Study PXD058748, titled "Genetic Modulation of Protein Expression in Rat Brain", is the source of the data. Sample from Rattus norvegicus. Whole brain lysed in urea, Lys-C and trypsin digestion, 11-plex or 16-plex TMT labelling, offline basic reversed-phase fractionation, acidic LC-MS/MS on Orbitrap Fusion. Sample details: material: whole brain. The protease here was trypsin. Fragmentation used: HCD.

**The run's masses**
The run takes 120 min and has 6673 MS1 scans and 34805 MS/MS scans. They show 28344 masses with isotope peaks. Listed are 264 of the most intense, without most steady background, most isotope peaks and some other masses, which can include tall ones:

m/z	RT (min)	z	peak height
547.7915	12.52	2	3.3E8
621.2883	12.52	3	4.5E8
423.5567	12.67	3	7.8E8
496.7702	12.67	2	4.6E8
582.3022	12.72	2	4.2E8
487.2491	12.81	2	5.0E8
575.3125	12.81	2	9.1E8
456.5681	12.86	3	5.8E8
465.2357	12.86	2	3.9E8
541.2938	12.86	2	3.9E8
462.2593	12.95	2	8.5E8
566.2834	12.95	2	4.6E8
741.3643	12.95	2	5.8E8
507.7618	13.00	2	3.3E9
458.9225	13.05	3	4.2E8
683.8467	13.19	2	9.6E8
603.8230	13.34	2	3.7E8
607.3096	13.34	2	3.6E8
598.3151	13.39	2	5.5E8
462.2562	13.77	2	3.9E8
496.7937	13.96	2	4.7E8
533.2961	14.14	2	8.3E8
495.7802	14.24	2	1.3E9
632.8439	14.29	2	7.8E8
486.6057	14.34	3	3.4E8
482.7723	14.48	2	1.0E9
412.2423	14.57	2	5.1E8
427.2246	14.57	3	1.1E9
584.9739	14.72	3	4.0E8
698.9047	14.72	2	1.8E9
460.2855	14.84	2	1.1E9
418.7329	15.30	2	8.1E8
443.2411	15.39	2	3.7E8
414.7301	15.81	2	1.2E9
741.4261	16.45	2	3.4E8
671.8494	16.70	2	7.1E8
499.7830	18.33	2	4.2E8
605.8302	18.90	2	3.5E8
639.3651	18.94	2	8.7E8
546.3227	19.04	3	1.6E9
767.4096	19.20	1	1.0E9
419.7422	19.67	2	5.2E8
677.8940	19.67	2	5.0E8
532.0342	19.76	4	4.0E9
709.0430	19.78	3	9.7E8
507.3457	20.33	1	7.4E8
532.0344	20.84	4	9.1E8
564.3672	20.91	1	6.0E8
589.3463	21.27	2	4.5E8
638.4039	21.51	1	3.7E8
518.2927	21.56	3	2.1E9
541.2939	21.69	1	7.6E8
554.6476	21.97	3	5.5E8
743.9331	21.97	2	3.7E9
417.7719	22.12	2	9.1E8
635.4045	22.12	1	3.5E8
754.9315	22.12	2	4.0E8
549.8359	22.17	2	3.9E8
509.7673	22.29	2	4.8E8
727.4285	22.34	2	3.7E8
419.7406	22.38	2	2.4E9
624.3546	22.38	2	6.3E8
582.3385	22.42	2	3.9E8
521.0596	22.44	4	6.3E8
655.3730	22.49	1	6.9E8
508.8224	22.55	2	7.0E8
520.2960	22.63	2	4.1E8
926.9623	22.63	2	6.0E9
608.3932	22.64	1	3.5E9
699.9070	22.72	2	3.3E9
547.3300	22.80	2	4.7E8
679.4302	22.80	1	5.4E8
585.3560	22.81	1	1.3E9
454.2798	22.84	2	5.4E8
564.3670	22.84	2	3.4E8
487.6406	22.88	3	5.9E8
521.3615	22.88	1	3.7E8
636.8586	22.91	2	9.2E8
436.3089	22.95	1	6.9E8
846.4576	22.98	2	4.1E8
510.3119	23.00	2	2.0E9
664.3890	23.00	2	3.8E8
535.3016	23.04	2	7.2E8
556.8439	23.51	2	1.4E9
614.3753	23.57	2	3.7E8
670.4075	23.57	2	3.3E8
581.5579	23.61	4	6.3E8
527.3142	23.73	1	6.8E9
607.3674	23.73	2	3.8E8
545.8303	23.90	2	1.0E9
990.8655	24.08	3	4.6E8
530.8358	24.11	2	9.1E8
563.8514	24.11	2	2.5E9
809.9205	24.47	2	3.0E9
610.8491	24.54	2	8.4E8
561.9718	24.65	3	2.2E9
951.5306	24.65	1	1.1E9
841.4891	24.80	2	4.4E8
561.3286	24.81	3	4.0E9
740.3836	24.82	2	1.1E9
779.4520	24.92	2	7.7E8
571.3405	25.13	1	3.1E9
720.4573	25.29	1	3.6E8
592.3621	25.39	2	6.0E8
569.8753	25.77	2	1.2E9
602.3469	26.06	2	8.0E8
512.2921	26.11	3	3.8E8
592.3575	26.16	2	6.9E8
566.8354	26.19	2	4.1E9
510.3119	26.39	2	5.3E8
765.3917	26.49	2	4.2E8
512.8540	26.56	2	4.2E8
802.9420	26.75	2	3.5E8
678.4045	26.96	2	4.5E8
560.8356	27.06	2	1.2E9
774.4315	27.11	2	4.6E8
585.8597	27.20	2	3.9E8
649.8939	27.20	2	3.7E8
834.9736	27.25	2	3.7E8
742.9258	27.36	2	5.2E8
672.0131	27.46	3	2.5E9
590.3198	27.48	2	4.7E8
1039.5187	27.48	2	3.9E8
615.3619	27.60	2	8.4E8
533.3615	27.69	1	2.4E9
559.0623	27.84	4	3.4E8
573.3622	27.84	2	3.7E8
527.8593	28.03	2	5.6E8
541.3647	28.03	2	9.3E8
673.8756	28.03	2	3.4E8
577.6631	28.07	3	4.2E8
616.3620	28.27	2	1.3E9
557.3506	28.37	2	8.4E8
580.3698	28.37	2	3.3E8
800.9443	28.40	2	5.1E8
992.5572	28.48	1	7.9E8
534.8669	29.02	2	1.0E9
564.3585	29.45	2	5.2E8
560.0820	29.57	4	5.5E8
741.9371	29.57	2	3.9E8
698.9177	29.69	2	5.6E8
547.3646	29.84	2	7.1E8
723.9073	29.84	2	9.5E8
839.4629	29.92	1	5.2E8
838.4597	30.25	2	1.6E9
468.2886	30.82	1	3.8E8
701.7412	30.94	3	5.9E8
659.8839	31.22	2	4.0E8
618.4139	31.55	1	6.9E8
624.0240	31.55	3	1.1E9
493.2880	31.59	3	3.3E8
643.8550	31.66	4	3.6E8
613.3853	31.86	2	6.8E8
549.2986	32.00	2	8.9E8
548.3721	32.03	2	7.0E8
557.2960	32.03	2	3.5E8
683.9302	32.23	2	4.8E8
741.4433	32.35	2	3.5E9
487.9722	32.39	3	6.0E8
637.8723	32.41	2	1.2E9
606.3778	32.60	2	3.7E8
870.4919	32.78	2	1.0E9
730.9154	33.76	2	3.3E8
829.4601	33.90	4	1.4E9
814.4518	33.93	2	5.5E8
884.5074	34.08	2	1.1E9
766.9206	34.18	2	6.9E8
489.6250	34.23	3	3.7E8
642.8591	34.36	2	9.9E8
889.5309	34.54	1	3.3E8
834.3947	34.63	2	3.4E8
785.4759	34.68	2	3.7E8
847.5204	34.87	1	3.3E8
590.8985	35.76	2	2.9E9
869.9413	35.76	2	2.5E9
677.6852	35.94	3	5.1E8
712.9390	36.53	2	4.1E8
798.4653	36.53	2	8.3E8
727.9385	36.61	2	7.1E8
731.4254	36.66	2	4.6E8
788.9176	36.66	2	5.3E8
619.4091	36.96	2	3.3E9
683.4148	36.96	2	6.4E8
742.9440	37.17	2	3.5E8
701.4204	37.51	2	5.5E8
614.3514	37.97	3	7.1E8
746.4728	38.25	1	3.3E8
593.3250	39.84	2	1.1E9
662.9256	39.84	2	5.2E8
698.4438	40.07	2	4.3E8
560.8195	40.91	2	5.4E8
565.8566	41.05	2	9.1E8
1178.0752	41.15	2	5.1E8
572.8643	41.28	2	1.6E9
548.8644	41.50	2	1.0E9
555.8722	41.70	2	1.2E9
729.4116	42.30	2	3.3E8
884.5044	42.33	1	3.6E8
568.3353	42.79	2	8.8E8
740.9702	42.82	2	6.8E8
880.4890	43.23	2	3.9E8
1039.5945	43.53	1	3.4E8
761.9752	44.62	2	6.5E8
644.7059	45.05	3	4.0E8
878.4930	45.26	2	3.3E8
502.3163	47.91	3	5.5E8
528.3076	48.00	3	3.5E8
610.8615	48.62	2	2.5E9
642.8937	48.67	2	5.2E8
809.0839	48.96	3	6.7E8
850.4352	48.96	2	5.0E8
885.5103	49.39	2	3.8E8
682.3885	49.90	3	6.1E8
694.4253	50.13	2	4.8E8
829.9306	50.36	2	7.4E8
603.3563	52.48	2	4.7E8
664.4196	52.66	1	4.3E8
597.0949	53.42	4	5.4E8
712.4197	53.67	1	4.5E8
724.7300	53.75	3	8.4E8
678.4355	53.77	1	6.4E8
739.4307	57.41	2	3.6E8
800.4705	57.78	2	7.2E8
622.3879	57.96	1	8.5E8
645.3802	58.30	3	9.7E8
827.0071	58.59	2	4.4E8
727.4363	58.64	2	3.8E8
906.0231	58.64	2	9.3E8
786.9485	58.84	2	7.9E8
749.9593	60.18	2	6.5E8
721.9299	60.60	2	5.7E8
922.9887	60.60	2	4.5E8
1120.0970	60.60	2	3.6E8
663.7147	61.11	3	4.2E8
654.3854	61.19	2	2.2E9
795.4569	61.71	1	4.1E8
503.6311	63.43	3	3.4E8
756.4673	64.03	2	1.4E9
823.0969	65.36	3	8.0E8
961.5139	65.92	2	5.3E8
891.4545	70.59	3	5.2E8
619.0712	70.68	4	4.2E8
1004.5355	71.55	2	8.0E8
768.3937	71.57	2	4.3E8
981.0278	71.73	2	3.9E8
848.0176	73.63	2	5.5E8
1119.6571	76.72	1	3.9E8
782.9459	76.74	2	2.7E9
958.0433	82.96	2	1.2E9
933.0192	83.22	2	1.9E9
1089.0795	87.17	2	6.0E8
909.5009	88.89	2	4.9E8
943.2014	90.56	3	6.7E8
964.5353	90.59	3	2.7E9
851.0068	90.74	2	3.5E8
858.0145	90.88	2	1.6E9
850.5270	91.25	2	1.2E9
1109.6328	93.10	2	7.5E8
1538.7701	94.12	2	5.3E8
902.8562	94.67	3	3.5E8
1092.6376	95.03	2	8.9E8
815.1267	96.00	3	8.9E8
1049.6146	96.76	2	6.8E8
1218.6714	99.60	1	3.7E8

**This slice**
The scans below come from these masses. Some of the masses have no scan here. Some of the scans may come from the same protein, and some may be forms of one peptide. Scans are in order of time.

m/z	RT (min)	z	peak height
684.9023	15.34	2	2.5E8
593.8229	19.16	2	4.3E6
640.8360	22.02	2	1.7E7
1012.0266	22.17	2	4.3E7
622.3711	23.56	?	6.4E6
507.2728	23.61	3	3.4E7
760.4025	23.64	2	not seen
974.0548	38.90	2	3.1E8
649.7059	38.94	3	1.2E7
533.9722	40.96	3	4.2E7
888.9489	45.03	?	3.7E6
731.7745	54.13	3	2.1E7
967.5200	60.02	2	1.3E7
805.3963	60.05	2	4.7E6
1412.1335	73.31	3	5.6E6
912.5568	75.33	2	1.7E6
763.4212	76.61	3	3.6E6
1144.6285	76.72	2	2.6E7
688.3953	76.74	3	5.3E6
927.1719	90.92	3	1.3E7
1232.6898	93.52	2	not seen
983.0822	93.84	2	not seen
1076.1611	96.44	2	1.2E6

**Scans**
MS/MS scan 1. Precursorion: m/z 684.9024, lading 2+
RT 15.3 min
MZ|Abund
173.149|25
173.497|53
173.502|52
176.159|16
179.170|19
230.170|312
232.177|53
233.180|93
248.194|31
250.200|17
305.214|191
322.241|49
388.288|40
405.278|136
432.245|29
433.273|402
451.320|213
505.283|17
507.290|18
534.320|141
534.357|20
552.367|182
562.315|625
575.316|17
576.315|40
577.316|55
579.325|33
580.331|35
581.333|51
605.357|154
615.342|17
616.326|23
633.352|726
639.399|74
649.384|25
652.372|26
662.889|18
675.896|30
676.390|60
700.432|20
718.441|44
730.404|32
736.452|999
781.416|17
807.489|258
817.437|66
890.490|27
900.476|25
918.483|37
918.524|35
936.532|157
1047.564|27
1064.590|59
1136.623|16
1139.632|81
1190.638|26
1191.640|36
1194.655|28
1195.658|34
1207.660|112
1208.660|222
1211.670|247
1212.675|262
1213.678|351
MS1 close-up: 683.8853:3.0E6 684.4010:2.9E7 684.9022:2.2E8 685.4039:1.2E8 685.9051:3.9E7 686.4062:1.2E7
Ranked matches:
- [TMTpro]-QEAPSTK[TMTpro], very high
Fragment annotation: 305.214 intact tag; 405.278 a_1; 433.273 b_1; 451.320 y_1; 534.320 a_2; 534.357 y_2-H2O; 552.367 y_2; 562.315 b_2; 605.357 a_3; 615.342 b_3-H2O; 616.326 b_3-NH3; 633.352 b_3; 639.399 y_3; 675.896 precursor-H2O^2+; 676.390 precursor-NH3^2+; 718.441 y_4-H2O; 730.404 b_4; 736.452 y_4; 807.489 y_5; 817.437 b_5; 890.490 a_6; 900.476 b_6-H2O; 918.483 b_6; 918.524 y_6-H2O; 936.532 y_6

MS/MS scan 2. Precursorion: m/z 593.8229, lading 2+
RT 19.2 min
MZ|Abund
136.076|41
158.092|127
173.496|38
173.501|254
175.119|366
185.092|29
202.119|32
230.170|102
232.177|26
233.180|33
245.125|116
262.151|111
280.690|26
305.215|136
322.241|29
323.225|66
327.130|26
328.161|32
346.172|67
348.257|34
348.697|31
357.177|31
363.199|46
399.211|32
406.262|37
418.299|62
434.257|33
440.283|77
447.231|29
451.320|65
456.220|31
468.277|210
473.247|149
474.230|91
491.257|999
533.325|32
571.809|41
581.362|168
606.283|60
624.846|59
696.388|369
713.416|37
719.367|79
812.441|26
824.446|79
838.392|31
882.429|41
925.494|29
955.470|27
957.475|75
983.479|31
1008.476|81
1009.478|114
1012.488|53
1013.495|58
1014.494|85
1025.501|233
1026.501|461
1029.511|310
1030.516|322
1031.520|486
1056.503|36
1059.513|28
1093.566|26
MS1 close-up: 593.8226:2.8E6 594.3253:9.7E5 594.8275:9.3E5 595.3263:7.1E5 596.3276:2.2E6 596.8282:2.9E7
Ranked matches:
- [TMTpro]-YLDQTSR, very high
Fragment annotation: 136.076 Imm-Y; 158.092 y_1-NH3; 175.119 y_1; 245.125 y_2-NH3; 262.151 y_2; 305.215 intact tag; 346.172 y_3-NH3; 357.177 internal LDQ; 363.199 y_3; 440.283 a_1; 468.277 b_1; 473.247 y_4-H2O; 474.230 y_4-NH3; 491.257 y_4; 581.362 b_2; 606.283 y_5; 696.388 b_3; 719.367 y_6; 824.446 b_4; 925.494 b_5

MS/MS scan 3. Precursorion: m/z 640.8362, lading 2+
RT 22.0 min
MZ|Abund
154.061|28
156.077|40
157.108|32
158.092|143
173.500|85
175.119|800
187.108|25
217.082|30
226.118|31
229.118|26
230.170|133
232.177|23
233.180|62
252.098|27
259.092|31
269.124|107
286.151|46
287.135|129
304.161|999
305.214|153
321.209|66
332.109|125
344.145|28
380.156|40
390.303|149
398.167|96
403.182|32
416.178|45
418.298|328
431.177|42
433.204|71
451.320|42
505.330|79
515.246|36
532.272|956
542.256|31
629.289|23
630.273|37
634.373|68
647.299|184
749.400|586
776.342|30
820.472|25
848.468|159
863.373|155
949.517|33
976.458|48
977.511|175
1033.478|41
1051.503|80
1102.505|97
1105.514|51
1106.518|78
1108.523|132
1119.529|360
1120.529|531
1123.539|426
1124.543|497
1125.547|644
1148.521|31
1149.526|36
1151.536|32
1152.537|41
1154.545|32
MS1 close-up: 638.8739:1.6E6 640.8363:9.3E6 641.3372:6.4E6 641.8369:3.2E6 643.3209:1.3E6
Ranked matches:
- [TMTpro]-ISEDVEER, very high
Fragment annotation: 157.108 y_1-H2O; 158.092 y_1-NH3; 175.119 y_1; 217.082 internal SE; 229.118 internal VE; 259.092 internal EE; 286.151 y_2-H2O; 287.135 y_2-NH3; 304.161 y_2; 305.214 intact tag; 332.109 internal SED; 344.145 internal EDV; 390.303 a_1; 416.178 y_3-NH3; 418.298 b_1; 431.177 internal SEDV; 433.204 y_3; 505.330 b_2; 515.246 y_4-NH3; 532.272 y_4; 629.289 y_5-H2O; 630.273 y_5-NH3; 634.373 b_3; 647.299 y_5; 749.400 b_4; 776.342 y_6; 820.472 a_5; 848.468 b_5; 863.373 y_7; 949.517 a_6; 977.511 b_6

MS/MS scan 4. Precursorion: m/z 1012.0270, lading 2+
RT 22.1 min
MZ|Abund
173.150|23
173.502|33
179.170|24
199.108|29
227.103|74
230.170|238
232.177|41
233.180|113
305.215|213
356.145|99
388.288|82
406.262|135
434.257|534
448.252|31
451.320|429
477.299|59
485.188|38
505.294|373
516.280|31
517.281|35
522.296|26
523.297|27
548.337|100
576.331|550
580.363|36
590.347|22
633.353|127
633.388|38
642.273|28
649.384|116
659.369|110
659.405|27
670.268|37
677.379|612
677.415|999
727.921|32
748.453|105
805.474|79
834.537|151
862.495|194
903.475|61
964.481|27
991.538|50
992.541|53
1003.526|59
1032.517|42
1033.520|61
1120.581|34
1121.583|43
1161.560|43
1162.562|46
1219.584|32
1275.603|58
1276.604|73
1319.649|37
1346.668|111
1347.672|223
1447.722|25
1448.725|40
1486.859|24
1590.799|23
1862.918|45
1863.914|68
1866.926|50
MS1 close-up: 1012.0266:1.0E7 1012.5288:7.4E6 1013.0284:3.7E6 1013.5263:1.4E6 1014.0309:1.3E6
Ranked matches:
- [TMTpro]-EAATPEEEGGAPEK[TMTpro], very high
Fragment annotation: 199.108 internal TP; 227.103 internal PE; 305.215 intact tag; 356.145 internal PEE; 406.262 a_1; 434.257 b_1; 451.320 y_1; 477.299 a_2; 485.188 internal PEEE; 505.294 b_2; 548.337 a_3; 576.331 b_3; 580.363 y_2; 649.384 a_4; 659.369 b_4-H2O; 659.405 y_3-H2O; 677.379 b_4; 677.415 y_3; 748.453 y_4; 805.474 y_5; 862.495 y_6; 903.475 b_6; 991.538 y_7; 992.541 y_7 isotope; 1032.517 b_7; 1120.581 y_8; 1121.583 y_8 isotope; 1161.560 b_8; 1162.562 b_8 isotope; 1275.603 b_10; 1276.604 b_10 isotope; 1346.668 y_10; 1447.722 y_11; 1448.725 y_11 isotope

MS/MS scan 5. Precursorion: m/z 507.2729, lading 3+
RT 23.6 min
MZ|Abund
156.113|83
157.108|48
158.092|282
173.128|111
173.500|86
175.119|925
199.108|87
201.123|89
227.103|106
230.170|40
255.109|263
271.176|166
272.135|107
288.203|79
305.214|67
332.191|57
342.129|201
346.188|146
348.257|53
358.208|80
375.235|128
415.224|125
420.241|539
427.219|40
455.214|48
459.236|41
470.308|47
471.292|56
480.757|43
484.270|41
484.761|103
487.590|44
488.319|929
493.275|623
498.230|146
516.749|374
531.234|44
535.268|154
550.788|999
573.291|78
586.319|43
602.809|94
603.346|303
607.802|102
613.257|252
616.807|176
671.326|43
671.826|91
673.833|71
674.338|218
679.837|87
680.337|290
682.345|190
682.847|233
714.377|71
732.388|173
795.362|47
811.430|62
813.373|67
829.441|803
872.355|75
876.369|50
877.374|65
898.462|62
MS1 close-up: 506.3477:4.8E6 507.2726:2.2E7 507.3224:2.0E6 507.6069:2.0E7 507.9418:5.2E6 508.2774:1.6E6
Ranked matches:
- [TMTpro]-DDRPEDLSLR, very high
Fragment annotation: 157.108 y_1-H2O; 158.092 y_1-NH3; 173.128 internal LS-CO; 175.119 y_1; 199.108 internal PE-CO; 201.123 internal LS; 227.103 internal PE; 271.176 y_2-NH3; 272.135 internal DR; 288.203 y_2; 305.214 intact tag; 342.129 internal PED; 346.188 b_3^2+; 358.208 y_3-NH3; 375.235 y_3; 415.224 y_7^2+; 420.241 b_1; 455.214 internal PEDL; 459.236 b_5^2+; 470.308 y_4-H2O; 471.292 y_4-NH3; 484.270 y_8-H2O^2+; 484.761 y_8-NH3^2+; 488.319 y_4; 493.275 y_8^2+; 498.230 internal DRPE; 516.749 b_6^2+; 535.268 b_2; 550.788 y_9^2+; 573.291 b_7^2+; 586.319 y_5-NH3; 603.346 y_5; 607.802 b_8-H2O^2+; 616.807 b_8^2+; 674.338 b_3-NH3; 714.377 y_6-H2O; 732.388 y_6; 811.430 y_7-H2O; 829.441 y_7

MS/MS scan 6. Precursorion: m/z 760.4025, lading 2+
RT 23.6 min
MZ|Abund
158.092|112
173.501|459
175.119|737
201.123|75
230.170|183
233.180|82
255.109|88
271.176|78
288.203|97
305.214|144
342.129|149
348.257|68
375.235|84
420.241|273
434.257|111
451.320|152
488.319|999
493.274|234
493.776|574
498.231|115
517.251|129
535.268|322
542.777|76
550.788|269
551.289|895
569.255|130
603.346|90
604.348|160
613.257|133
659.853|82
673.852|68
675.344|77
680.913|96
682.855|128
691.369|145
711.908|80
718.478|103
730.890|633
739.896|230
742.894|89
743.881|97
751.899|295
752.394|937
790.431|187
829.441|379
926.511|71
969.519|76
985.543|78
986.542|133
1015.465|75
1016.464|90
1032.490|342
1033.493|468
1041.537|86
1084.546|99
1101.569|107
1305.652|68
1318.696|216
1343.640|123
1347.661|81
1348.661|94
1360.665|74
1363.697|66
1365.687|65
The same neutral mass as scan 5, at another charge and at about the same time. Recurring here: scan 5's y_1, y_2, y_3, y_4, y_5, y_7, y_8^2+ and y_9^2+.
Ranked matches:
- [TMTpro]-DDRPEDLSLR, very high
Fragment annotation: 158.092 y_1-NH3; 175.119 y_1; 271.176 y_2-NH3; 288.203 y_2; 305.214 intact tag; 342.129 internal PED; 375.235 y_3; 420.241 b_1; 488.319 y_4; 493.274 y_8^2+; 498.231 internal DRPE; 535.268 b_2; 550.788 y_9^2+; 603.346 y_5; 691.369 b_3; 829.441 y_7; 985.543 y_8; 1015.465 b_6-NH3; 1016.464 b_6-NH3 isotope; 1032.490 b_6

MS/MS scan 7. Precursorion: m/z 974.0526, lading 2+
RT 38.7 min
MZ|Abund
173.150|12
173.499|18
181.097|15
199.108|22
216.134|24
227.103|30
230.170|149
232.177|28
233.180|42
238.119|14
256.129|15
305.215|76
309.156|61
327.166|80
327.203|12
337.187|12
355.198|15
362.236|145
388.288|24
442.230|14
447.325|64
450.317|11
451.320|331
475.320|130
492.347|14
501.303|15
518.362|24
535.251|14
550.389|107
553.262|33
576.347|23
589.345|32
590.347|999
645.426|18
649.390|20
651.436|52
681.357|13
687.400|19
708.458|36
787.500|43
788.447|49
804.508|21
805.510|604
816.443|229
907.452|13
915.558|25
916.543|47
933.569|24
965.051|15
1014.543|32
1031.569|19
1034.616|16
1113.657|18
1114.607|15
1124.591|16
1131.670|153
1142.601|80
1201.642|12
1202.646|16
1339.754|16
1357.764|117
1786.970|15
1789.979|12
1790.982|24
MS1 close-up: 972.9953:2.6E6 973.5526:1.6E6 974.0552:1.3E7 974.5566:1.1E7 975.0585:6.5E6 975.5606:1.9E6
Ranked matches:
- [TMTpro]-GLDPEPTQPGTVK[TMTpro], very high
Fragment annotation: 181.097 internal PT-H2O; 199.108 internal PT; 227.103 internal PE; 238.119 internal PGT-H2O; 256.129 internal PGT; 305.215 intact tag; 309.156 internal PTQ-H2O; 327.166 internal PTQ; 355.198 internal PGTV; 362.236 b_1; 447.325 a_2; 451.320 y_1; 475.320 b_2; 550.389 y_2; 553.262 internal PEPTQ; 590.347 b_3; 651.436 y_3; 687.400 b_4; 708.458 y_4; 787.500 y_5-H2O; 788.447 a_5; 805.510 y_5; 816.443 b_5; 915.558 y_6-H2O; 916.543 y_6-NH3; 933.569 y_6; 965.051 precursor-H2O^2+; 1014.543 b_7; 1034.616 y_7; 1113.657 y_8-H2O; 1114.607 a_8; 1124.591 b_8-H2O; 1131.670 y_8; 1142.601 b_8; 1339.754 y_10-H2O; 1357.764 y_10

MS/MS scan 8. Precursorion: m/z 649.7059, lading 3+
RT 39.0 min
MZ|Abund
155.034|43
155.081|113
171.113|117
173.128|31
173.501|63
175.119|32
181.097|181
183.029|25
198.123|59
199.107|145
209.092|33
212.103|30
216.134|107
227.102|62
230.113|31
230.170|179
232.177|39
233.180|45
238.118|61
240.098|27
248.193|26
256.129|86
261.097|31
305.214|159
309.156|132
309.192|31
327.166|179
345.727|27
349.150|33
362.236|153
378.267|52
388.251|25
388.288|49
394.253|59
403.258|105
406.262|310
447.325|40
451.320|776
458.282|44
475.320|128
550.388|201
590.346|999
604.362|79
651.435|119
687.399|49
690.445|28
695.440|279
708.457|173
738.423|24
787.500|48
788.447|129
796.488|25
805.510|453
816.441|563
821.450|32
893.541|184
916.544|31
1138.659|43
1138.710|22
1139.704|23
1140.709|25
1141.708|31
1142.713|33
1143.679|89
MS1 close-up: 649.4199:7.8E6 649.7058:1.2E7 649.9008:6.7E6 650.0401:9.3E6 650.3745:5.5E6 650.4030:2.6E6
Same neutral mass as scan 7, in a different charge state and at about the same time. The peaks in common include that scan's b_3, b_4, b_5, y_1, y_2, y_3, y_4 and y_5.
Ranked matches:
- [TMTpro]-GLDPEPTQPGTVK[TMTpro], very high
Fragment annotation: 155.081 internal PG; 171.113 internal PT-CO; 181.097 internal PT-H2O; 199.107 internal PT; 209.092 internal PE-H2O; 212.103 internal TQ-H2O; 227.102 internal PE; 230.113 internal TQ; 238.118 internal PGT-H2O; 256.129 internal PGT; 305.214 intact tag; 309.156 internal PTQ-H2O; 327.166 internal PTQ; 345.727 y_4-H2O^2+; 362.236 b_1; 394.253 y_5-H2O^2+; 403.258 y_5^2+; 447.325 a_2; 451.320 y_1; 458.282 y_6-H2O^2+; 475.320 b_2; 550.388 y_2; 590.346 b_3; 651.435 y_3; 687.399 b_4; 690.445 y_4-H2O; 708.457 y_4; 787.500 y_5-H2O; 788.447 a_5; 805.510 y_5; 816.441 b_5; 916.544 y_6-NH3

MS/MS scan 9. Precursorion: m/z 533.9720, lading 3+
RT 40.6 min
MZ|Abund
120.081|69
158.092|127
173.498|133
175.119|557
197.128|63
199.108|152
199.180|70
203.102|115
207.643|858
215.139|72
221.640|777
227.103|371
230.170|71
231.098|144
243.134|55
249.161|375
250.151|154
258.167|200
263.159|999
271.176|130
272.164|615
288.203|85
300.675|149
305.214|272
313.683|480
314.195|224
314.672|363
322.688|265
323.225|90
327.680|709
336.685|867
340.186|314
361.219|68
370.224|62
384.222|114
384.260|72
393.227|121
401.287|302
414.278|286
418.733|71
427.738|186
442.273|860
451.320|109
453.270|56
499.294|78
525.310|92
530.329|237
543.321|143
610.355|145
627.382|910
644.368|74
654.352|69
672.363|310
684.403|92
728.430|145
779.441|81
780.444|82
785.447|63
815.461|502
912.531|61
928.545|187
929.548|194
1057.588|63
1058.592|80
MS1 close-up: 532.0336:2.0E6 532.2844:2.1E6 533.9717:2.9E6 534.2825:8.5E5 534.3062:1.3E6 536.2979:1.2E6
Ranked matches:
- [TMTpro]-HTELSTPELLR, very high
Fragment annotation: 158.092 y_1-NH3; 175.119 y_1; 199.108 internal TP; 203.102 internal TE-CO; 215.139 internal EL-CO; 221.640 b_1^2+; 227.103 internal PE; 231.098 internal TE; 243.134 internal EL; 263.159 b_2-H2O^2+; 271.176 y_2-NH3; 272.164 b_2^2+; 288.203 y_2; 305.214 intact tag; 314.195 y_5^2+; 327.680 b_3-H2O^2+; 336.685 b_3^2+; 340.186 internal PEL; 384.222 b_4-H2O^2+; 384.260 y_3-NH3; 393.227 b_4^2+; 401.287 y_3; 414.278 a_1; 427.738 b_5-H2O^2+; 442.273 b_1; 453.270 internal PELL; 525.310 b_2-H2O; 530.329 y_4; 543.321 b_2; 610.355 y_5-NH3; 627.382 y_5; 644.368 a_3; 654.352 b_3-H2O; 672.363 b_3; 728.430 y_6; 785.447 b_4; 815.461 y_7; 928.545 y_8; 929.548 y_8 isotope; 1057.588 y_9; 1058.592 y_9 isotope

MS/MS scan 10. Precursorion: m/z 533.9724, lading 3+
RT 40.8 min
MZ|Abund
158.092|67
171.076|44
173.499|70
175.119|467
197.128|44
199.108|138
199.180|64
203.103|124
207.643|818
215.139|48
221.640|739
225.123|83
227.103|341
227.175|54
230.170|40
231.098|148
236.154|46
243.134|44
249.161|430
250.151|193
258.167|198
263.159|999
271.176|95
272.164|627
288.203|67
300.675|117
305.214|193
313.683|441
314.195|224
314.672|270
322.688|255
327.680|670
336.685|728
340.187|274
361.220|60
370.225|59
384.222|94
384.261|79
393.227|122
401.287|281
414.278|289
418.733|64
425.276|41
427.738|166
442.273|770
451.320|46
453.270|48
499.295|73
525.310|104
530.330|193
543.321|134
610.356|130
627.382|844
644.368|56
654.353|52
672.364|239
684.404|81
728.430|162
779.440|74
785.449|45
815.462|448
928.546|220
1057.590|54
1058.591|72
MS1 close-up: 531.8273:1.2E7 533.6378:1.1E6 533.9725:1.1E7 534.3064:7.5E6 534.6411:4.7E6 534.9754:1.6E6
Same precursor as scan 9 and at about the same time. Recurring here: scan 9's y_3, y_4, y_5, y_5^2+, y_6, y_7, y_8 and y_9.
Ranked matches:
- [TMTpro]-HTELSTPELLR, very high
Fragment annotation: 158.092 y_1-NH3; 175.119 y_1; 199.108 internal TP; 199.180 internal LL-CO; 203.103 internal TE-CO; 215.139 internal EL-CO; 221.640 b_1^2+; 225.123 internal EL-H2O; 227.103 internal PE; 227.175 internal LL; 231.098 internal TE; 243.134 internal EL; 263.159 b_2-H2O^2+; 271.176 y_2-NH3; 272.164 b_2^2+; 288.203 y_2; 305.214 intact tag; 314.195 y_5^2+; 327.680 b_3-H2O^2+; 336.685 b_3^2+; 340.187 internal PEL; 384.222 b_4-H2O^2+; 384.261 y_3-NH3; 393.227 b_4^2+; 401.287 y_3; 414.278 a_1; 427.738 b_5-H2O^2+; 442.273 b_1; 453.270 internal PELL; 525.310 b_2-H2O; 530.330 y_4; 543.321 b_2; 610.356 y_5-NH3; 627.382 y_5; 644.368 a_3; 654.353 b_3-H2O; 672.364 b_3; 728.430 y_6; 785.449 b_4; 815.462 y_7; 928.546 y_8; 1057.590 y_9; 1058.591 y_9 isotope

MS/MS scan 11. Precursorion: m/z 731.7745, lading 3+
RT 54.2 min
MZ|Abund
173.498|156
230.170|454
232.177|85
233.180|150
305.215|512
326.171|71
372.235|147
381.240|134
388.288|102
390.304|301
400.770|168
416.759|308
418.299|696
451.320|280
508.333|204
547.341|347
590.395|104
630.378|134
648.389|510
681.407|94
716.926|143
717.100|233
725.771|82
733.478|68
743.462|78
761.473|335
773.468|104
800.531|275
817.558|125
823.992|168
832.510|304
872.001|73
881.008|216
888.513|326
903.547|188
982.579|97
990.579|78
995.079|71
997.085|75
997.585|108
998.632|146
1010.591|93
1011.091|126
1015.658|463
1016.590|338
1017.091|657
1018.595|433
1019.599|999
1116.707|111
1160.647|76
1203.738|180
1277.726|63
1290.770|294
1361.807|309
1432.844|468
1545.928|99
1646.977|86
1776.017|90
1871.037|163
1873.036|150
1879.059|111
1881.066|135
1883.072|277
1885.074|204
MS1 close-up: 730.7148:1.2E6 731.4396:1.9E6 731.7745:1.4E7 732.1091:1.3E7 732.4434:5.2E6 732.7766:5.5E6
Ranked matches:
- [TMTpro]-IETIAASSTPTPIRK[TMTpro], very high
Fragment annotation: 305.215 intact tag; 390.304 a_1; 400.770 y_4-NH3^2+; 418.299 b_1; 451.320 y_1; 508.333 y_6^2+; 547.341 b_2; 590.395 y_2-NH3; 630.378 b_3-H2O; 648.389 b_3; 681.407 y_10^2+; 716.926 y_11^2+; 725.771 precursor-H2O^3+; 733.478 a_4; 743.462 b_4-H2O; 761.473 b_4; 773.468 y_12^2+; 800.531 y_4-NH3; 817.558 y_4; 823.992 y_13^2+; 832.510 b_5; 872.001 b_14^2+; 888.513 y_14^2+; 903.547 b_6; 990.579 b_7; 998.632 y_6-NH3; 1015.658 y_6; 1116.707 y_7; 1160.647 b_9-H2O; 1203.738 y_8; 1290.770 y_9; 1361.807 y_10; 1432.844 y_11; 1545.928 y_12; 1646.977 y_13; 1776.017 y_14

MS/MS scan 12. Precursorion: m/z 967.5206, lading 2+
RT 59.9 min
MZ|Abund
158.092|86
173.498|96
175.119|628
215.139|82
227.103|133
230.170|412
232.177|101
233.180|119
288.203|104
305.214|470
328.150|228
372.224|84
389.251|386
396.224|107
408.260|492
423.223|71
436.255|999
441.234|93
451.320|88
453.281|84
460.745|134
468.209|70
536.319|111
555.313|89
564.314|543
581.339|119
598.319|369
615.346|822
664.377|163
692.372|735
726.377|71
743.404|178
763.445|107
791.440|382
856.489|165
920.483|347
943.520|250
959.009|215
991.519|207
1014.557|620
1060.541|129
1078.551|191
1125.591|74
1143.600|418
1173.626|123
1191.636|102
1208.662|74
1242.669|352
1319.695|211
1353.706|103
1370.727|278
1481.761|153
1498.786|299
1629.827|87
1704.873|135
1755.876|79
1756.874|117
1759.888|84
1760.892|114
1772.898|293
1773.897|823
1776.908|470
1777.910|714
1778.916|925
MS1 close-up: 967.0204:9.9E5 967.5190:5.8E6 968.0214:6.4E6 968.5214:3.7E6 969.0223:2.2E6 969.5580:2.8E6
Ranked matches:
- [TMTpro]-MQQVEASLQPETLR, very high
Fragment annotation: 158.092 y_1-NH3; 175.119 y_1; 215.139 internal TL; 227.103 internal PE; 288.203 y_2; 305.214 intact tag; 328.150 internal PET; 372.224 y_3-NH3; 389.251 y_3; 408.260 a_1; 436.255 b_1; 441.234 internal PETL; 536.319 a_2; 564.314 b_2; 598.319 y_5-NH3; 615.346 y_5; 664.377 a_3; 692.372 b_3; 726.377 y_6-NH3; 743.404 y_6; 763.445 a_4; 791.440 b_4; 856.489 y_7; 920.483 b_5; 943.520 y_8; 959.009 precursor-NH3^2+; 991.519 b_6; 1014.557 y_9; 1060.541 b_7-H2O; 1078.551 b_7; 1125.591 y_10-H2O; 1143.600 y_10; 1173.626 b_8-H2O; 1191.636 b_8; 1242.669 y_11; 1319.695 b_9; 1353.706 y_12-NH3; 1370.727 y_12; 1481.761 y_13-NH3; 1498.786 y_13

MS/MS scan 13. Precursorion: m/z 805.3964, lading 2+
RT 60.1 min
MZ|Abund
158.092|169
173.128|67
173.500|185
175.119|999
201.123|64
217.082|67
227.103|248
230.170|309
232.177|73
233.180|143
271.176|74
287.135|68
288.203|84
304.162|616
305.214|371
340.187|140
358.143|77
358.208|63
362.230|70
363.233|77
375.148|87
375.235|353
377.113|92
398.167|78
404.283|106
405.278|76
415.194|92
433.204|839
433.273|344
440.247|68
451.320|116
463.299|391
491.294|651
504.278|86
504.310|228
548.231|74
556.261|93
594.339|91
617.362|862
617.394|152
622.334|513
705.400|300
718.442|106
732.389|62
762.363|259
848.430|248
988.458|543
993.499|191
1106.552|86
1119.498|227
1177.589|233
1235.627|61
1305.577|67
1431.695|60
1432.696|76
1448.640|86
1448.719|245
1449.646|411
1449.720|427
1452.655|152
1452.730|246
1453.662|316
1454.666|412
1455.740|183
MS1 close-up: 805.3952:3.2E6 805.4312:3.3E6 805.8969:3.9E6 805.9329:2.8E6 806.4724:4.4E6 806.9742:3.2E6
Ranked matches:
- [TMTpro]-WMPEITDEER, very high
Fragment annotation: 158.092 y_1-NH3; 175.119 y_1; 217.082 internal TD; 227.103 internal PE; 287.135 y_2-NH3; 304.162 y_2; 305.214 intact tag; 340.187 internal PEI; 358.143 internal MPE; 415.194 y_3-H2O; 433.204 y_3; 463.299 a_1; 491.294 b_1; 548.231 y_4; 556.261 internal PEITD; 594.339 a_2; 622.334 b_2; 762.363 y_6; 848.430 b_4; 988.458 y_8; 1119.498 y_9; 1177.589 b_7

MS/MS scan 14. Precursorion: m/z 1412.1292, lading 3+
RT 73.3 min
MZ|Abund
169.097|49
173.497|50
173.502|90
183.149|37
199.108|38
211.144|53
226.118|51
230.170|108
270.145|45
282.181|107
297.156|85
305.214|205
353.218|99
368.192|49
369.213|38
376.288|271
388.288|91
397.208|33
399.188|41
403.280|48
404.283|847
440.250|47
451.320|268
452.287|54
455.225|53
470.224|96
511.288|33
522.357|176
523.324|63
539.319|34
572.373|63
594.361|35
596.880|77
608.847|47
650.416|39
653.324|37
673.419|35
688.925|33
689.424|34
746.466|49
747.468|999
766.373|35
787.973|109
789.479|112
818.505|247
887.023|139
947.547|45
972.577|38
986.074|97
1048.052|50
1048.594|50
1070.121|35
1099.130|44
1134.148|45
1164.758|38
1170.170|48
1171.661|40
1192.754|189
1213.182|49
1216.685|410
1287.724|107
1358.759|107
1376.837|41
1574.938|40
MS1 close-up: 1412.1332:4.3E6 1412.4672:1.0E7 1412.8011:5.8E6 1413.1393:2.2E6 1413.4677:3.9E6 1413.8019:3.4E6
Ranked matches:
- [TMTpro]-VPATSK[TMTpro]PSPTPTPTPAGAASPLAAVAAPATEAPQAK[TMTpro], very high
Fragment annotation: 169.097 internal PA; 183.149 internal PL-CO; 199.108 internal PT; 211.144 internal PL; 226.118 internal PQ; 270.145 internal PAT; 282.181 internal PLA; 297.156 internal APQ; 305.214 intact tag; 353.218 internal PLAA; 368.192 internal APQA; 369.213 internal ASPL; 376.288 a_1; 397.208 internal PTPT; 399.188 internal PATE; 404.283 b_1; 451.320 y_1; 452.287 internal PLAAV; 455.225 internal PAGAAS; 470.224 internal PATEA; 522.357 y_2; 523.324 internal PLAAVA; 572.373 b_3; 596.880 b_6^2+; 608.847 y_9^2+; 650.416 y_3; 673.419 b_4; 688.925 b_8^2+; 689.424 b_8^2+ isotope; 747.468 y_4; 787.973 b_10^2+; 789.479 internal PATSK[TMTpro]; 818.505 y_5; 887.023 b_12^2+; 947.547 y_6; 986.074 b_14^2+; 1048.594 y_7; 1070.121 b_16^2+; 1134.148 b_18^2+; 1164.758 a_6; 1192.754 b_6; 1213.182 b_20^2+; 1216.685 y_9; 1287.724 y_10; 1358.759 y_11; 1376.837 b_8; 1574.938 b_10

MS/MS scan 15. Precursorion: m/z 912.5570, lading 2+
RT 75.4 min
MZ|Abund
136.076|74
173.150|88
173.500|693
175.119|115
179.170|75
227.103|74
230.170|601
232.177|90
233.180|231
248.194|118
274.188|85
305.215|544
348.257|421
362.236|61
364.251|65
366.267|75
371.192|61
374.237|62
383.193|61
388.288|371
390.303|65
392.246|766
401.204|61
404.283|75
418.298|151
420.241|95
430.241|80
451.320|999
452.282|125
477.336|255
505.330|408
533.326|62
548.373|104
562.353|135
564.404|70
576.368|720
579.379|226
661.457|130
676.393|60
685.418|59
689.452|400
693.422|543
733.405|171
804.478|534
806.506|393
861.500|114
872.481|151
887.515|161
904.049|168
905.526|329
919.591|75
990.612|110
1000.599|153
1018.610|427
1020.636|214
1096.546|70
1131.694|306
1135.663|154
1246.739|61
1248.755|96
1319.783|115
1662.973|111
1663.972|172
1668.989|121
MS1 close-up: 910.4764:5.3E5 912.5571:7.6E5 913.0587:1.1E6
Ranked matches:
- [TMTpro]-VTALIESLNQK[TMTpro], very high
Fragment annotation: 305.215 intact tag; 404.283 b_1; 451.320 y_1; 477.336 a_2; 505.330 b_2; 548.373 a_3; 562.353 y_2-NH3; 576.368 b_3; 579.379 y_2; 661.457 a_4; 676.393 y_3-NH3; 689.452 b_4; 693.422 y_3; 806.506 y_4; 904.049 precursor-NH3^2+; 990.612 a_7; 1000.599 b_7-H2O; 1018.610 b_7; 1131.694 b_8; 1135.663 y_7; 1248.755 y_8; 1319.783 y_9

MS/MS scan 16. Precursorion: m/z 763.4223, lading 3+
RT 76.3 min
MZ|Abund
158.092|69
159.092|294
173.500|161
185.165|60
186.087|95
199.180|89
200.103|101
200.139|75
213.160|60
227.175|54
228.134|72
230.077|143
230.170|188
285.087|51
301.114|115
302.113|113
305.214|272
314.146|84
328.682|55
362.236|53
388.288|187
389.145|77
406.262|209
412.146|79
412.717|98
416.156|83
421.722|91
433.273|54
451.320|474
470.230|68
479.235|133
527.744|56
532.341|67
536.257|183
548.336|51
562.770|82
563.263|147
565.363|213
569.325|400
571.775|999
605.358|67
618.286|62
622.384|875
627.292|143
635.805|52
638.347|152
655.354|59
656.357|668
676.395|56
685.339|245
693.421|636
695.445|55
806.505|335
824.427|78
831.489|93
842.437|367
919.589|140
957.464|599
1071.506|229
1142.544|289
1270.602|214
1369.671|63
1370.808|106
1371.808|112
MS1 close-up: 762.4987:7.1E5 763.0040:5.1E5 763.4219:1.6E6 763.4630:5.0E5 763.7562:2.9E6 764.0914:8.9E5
Ranked matches:
- [TMTpro]-TYSWDNAQVILAGNK[TMTpro], very high
Fragment annotation: 158.092 internal NA-CO; 159.092 Imm-W; 185.165 internal VI-CO; 186.087 internal NA; 199.180 internal IL-CO; 200.103 internal AQ; 200.139 internal QV-CO; 213.160 internal VI; 227.175 internal IL; 228.134 internal QV; 230.077 internal DN; 301.114 internal DNA; 302.113 internal WD; 305.214 intact tag; 314.146 internal NAQ; 389.145 internal SWD; 406.262 b_1; 416.156 internal WDN; 451.320 y_1; 548.336 y_2-NH3; 565.363 y_2; 569.325 b_2; 605.358 y_3-NH3; 622.384 y_3; 638.347 b_3-H2O; 656.357 b_3; 676.395 y_4-NH3; 693.421 y_4; 806.505 y_5; 824.427 b_4-H2O; 842.437 b_4; 919.589 y_6; 957.464 b_5; 1071.506 b_6; 1142.544 b_7; 1270.602 b_8; 1369.671 b_9

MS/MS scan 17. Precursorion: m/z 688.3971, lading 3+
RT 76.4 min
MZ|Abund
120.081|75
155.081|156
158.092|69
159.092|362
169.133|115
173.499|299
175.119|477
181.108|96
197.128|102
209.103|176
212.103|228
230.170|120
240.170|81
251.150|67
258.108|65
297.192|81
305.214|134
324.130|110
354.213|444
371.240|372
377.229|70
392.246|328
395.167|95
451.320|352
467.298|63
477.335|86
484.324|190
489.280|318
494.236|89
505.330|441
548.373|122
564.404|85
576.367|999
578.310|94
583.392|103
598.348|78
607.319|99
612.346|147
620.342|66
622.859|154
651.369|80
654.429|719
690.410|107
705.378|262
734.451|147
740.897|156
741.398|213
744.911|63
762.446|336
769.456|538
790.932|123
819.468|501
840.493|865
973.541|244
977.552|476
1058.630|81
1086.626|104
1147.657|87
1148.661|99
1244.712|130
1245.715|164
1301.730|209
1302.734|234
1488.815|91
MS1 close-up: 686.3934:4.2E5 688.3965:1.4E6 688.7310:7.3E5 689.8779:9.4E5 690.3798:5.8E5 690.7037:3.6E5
Ranked matches:
- [TMTpro]-SLAWGPGLHADAVLPVR, very high
Fragment annotation: 155.081 internal GP; 158.092 y_1-NH3; 159.092 Imm-W; 169.133 internal PV-CO; 175.119 y_1; 181.108 internal HA-CO; 197.128 internal PV; 209.103 internal HA; 212.103 internal GPG; 251.150 internal LH; 258.108 internal ADA; 305.214 intact tag; 324.130 internal HAD; 354.213 y_3-NH3; 371.240 y_3; 392.246 b_1; 395.167 internal HADA; 467.298 y_4-NH3; 477.335 a_2; 484.324 y_4; 489.280 y_9^2+; 505.330 b_2; 548.373 a_3; 576.367 b_3; 583.392 y_5; 612.346 b_9^2+; 622.859 y_12^2+; 651.369 y_13^2+; 654.429 y_6; 705.378 b_11^2+; 734.451 a_4; 740.897 b_12^2+; 741.398 b_12^2+ isotope; 762.446 b_4; 769.456 y_7; 819.468 b_5; 840.493 y_8; 973.541 b_7; 977.552 y_9; 1058.630 a_8; 1086.626 b_8; 1147.657 y_11; 1148.661 y_11 isotope; 1244.712 y_12; 1245.715 y_12 isotope; 1301.730 y_13; 1302.734 y_13 isotope

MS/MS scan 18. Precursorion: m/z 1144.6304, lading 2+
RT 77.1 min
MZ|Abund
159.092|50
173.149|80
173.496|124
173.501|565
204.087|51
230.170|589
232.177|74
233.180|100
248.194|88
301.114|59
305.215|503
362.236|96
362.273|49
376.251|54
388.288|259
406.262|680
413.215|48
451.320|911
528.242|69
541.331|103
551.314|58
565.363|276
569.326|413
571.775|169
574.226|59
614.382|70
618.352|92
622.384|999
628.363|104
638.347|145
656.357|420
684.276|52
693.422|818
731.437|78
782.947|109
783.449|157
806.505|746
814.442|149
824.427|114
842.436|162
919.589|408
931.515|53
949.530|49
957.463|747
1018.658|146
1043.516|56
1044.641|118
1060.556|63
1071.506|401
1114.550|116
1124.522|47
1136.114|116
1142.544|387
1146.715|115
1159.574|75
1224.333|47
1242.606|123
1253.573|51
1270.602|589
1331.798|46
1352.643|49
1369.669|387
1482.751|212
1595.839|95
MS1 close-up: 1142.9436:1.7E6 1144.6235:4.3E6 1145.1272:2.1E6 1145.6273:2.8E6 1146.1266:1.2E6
Same neutral mass as scan 16, at another charge. Recurring here: scan 16's b_8, b_9, y_1, y_2, y_3, y_4, y_5 and y_6.
Ranked matches:
- [TMTpro]-TYSWDNAQVILAGNK[TMTpro], very high
Fragment annotation: 159.092 Imm-W; 301.114 internal DNA; 305.215 intact tag; 406.262 b_1; 413.215 internal NAQV; 451.320 y_1; 541.331 a_2; 551.314 b_2-H2O; 565.363 y_2; 569.326 b_2; 622.384 y_3; 628.363 a_3; 638.347 b_3-H2O; 656.357 b_3; 693.422 y_4; 806.505 y_5; 814.442 a_4; 824.427 b_4-H2O; 842.436 b_4; 919.589 y_6; 957.463 b_5; 1018.658 y_7; 1043.516 a_6; 1071.506 b_6; 1114.550 a_7; 1136.114 precursor-NH3^2+; 1142.544 b_7; 1146.715 y_8; 1242.606 a_8; 1253.573 b_8-NH3; 1270.602 b_8; 1331.798 y_10; 1352.643 b_9-NH3; 1369.669 b_9; 1482.751 b_10; 1595.839 b_11

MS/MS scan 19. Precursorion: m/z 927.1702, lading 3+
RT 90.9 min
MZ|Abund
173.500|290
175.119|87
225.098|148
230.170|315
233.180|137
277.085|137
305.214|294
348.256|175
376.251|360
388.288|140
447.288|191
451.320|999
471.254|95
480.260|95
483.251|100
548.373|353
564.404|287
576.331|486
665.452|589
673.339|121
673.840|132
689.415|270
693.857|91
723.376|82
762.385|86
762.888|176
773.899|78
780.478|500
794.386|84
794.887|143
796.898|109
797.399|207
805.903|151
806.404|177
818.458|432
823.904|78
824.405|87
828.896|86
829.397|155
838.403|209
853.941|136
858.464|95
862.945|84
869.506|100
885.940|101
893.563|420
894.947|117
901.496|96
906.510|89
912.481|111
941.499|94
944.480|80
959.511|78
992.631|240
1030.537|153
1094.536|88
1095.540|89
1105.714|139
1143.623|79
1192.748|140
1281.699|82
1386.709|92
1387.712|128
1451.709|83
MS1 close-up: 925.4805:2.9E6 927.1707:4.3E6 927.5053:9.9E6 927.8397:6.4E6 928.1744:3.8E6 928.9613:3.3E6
Ranked matches:
- [TMTpro]-AAELEM[Oxidation]ELNEHSLVIDTLK[TMTpro], very high
Fragment annotation: 225.098 internal HS; 277.085 internal EM[Oxidation]; 305.214 intact tag; 348.256 a_1; 376.251 b_1; 447.288 b_2; 451.320 y_1; 564.404 y_2; 576.331 b_3; 665.452 y_3; 689.415 b_4; 780.478 y_4; 794.386 b_11^2+; 794.887 b_11^2+ isotope; 818.458 b_5; 828.896 b_12-H2O^2+; 829.397 b_12-H2O^2+ isotope; 893.563 y_5; 901.496 b_6-CH4SO; 992.631 y_6; 1030.537 b_7-CH4SO; 1094.536 b_7; 1095.540 b_7 isotope; 1105.714 y_7; 1143.623 b_8-CH4SO; 1192.748 y_8; 1386.709 b_10-CH4SO; 1387.712 b_10-CH4SO isotope

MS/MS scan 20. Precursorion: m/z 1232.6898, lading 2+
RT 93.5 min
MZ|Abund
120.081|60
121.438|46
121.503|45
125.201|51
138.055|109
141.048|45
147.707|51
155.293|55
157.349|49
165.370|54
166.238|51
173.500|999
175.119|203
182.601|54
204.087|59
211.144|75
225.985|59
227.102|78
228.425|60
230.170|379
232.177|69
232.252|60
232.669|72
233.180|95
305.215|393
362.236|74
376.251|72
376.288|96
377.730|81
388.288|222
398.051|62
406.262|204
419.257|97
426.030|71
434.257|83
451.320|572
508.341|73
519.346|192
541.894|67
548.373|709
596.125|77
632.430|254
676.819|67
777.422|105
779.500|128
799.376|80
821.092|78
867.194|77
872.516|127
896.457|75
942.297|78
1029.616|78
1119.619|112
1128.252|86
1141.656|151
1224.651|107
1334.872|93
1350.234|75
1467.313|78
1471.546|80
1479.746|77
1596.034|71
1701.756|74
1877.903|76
Ranked matches:
- [TMTpro]-TLLFTFNVPGSGNTYPK[TMTpro], very high
Fragment annotation: 120.081 Imm-F; 305.215 intact tag; 406.262 b_1; 451.320 y_1; 519.346 b_2; 548.373 y_2; 632.430 b_3; 779.500 b_4; 1141.656 b_7; 1224.651 y_9

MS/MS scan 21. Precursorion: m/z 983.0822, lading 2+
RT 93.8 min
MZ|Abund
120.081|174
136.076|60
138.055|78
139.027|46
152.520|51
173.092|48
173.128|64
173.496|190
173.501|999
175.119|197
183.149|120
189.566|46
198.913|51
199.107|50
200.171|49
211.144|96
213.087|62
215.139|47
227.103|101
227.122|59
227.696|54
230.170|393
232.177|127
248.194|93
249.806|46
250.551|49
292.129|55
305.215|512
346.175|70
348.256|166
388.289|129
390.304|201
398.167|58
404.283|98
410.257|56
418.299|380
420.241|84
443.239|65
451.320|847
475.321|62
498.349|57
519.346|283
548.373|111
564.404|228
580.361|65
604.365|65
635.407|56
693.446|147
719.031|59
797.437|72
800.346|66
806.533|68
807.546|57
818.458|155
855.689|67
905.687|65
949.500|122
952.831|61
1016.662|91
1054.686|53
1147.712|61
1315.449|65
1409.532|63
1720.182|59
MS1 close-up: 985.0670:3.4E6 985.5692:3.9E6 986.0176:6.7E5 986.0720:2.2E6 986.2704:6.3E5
Ranked matches:
- [TMTpro]-LTPSDMPLLELK[TMTpro], very high
Fragment annotation: 305.215 intact tag; 390.304 a_1; 418.299 b_1; 451.320 y_1; 519.346 b_2; 564.404 y_2; 693.446 y_3; 806.533 y_4; 818.458 b_5; 949.500 b_6; 1016.662 y_6; 1147.712 y_7

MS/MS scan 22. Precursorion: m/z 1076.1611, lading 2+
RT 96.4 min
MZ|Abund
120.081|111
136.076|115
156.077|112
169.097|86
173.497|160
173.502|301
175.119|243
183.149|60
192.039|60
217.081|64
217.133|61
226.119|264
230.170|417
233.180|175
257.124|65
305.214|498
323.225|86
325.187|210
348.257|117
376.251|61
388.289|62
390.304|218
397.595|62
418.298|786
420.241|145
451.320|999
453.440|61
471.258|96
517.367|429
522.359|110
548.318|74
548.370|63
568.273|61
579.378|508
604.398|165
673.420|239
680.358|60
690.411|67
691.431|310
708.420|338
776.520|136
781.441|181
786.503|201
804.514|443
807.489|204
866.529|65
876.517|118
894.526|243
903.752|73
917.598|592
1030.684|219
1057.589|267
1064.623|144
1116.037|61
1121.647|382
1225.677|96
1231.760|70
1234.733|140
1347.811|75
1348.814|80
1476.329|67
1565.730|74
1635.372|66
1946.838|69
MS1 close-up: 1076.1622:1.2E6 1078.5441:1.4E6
Ranked matches:
- [TMTpro]-IVSSLLLGGSLVEGAK[TMTpro], very high
Fragment annotation: 305.214 intact tag; 390.304 a_1; 418.298 b_1; 451.320 y_1; 517.367 b_2; 522.359 y_2; 579.378 y_3; 604.398 b_3; 673.420 b_4-H2O; 690.411 y_4-H2O; 691.431 b_4; 708.420 y_4; 776.520 a_5; 786.503 b_5-H2O; 804.514 b_5; 807.489 y_5; 917.598 b_6; 1030.684 b_7; 1064.623 y_8; 1121.647 y_9; 1231.760 b_10; 1234.733 y_10; 1347.811 y_11; 1348.814 y_11 isotope

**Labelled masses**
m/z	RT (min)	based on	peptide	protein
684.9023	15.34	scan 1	[TMTpro]-QEAPSTK[TMTpro]	Ncam1
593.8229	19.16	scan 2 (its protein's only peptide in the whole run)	[TMTpro]-YLDQTSR	Fdft1 (rests on one peptide)
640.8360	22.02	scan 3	[TMTpro]-ISEDVEER	Mfap1a
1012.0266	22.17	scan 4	[TMTpro]-EAATPEEEGGAPEK[TMTpro]	Ryr2
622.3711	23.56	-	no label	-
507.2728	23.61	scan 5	[TMTpro]-DDRPEDLSLR	Afm
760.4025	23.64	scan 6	[TMTpro]-DDRPEDLSLR	Afm
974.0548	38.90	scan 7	[TMTpro]-GLDPEPTQPGTVK[TMTpro]	Ncam1
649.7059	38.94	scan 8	[TMTpro]-GLDPEPTQPGTVK[TMTpro]	Ncam1
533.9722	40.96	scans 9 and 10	[TMTpro]-HTELSTPELLR	Afm
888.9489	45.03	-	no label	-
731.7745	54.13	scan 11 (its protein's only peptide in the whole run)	[TMTpro]-IETIAASSTPTPIRK[TMTpro]	Agap3 (rests on one peptide)
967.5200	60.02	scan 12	[TMTpro]-MQQVEASLQPETLR	Serpina3n
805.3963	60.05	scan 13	[TMTpro]-WMPEITDEER	Afm
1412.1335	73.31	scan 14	[TMTpro]-VPATSK[TMTpro]PSPTPTPTPAGAASPLAAVAAPATEAPQAK[TMTpro]	Ncam1
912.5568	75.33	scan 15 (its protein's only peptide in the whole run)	[TMTpro]-VTALIESLNQK[TMTpro]	Dnajb12 (rests on one peptide)
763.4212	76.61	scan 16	[TMTpro]-TYSWDNAQVILAGNK[TMTpro]	Rab3c
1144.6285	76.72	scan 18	[TMTpro]-TYSWDNAQVILAGNK[TMTpro]	Rab3c
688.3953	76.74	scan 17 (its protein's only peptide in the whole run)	[TMTpro]-SLAWGPGLHADAVLPVR	Poglut3 (rests on one peptide)
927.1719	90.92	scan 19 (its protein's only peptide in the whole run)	[TMTpro]-AAELEM[Oxidation]ELNEHSLVIDTLK[TMTpro]	Pfdn2 (rests on one peptide)
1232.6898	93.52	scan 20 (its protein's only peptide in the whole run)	[TMTpro]-TLLFTFNVPGSGNTYPK[TMTpro]	Ccdc47 (rests on one peptide)
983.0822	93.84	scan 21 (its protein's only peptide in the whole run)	[TMTpro]-LTPSDMPLLELK[TMTpro]	Ascc2 (rests on one peptide)
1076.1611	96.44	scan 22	[TMTpro]-IVSSLLLGGSLVEGAK[TMTpro]	Ryr2

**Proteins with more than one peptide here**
- Scans 1, 7, 8 and 14: 3 peptides of Neural cell adhesion molecule 1 (Ncam1, A0A8I6ACD2). These scans cover residues 940-995 of its 1119 residues.
- Scans 4 and 22: 2 peptides of Ryanodine receptor 2 (Ryr2, B0LPN4). These scans cover residues 1847-1860 and 4296-4311 of its 4955 residues.
- Scans 5, 6, 9, 10 and 13: 3 peptides of Afamin (Afm, P36953). These scans cover residues 320-329, 362-372 and 557-566 of its 608 residues.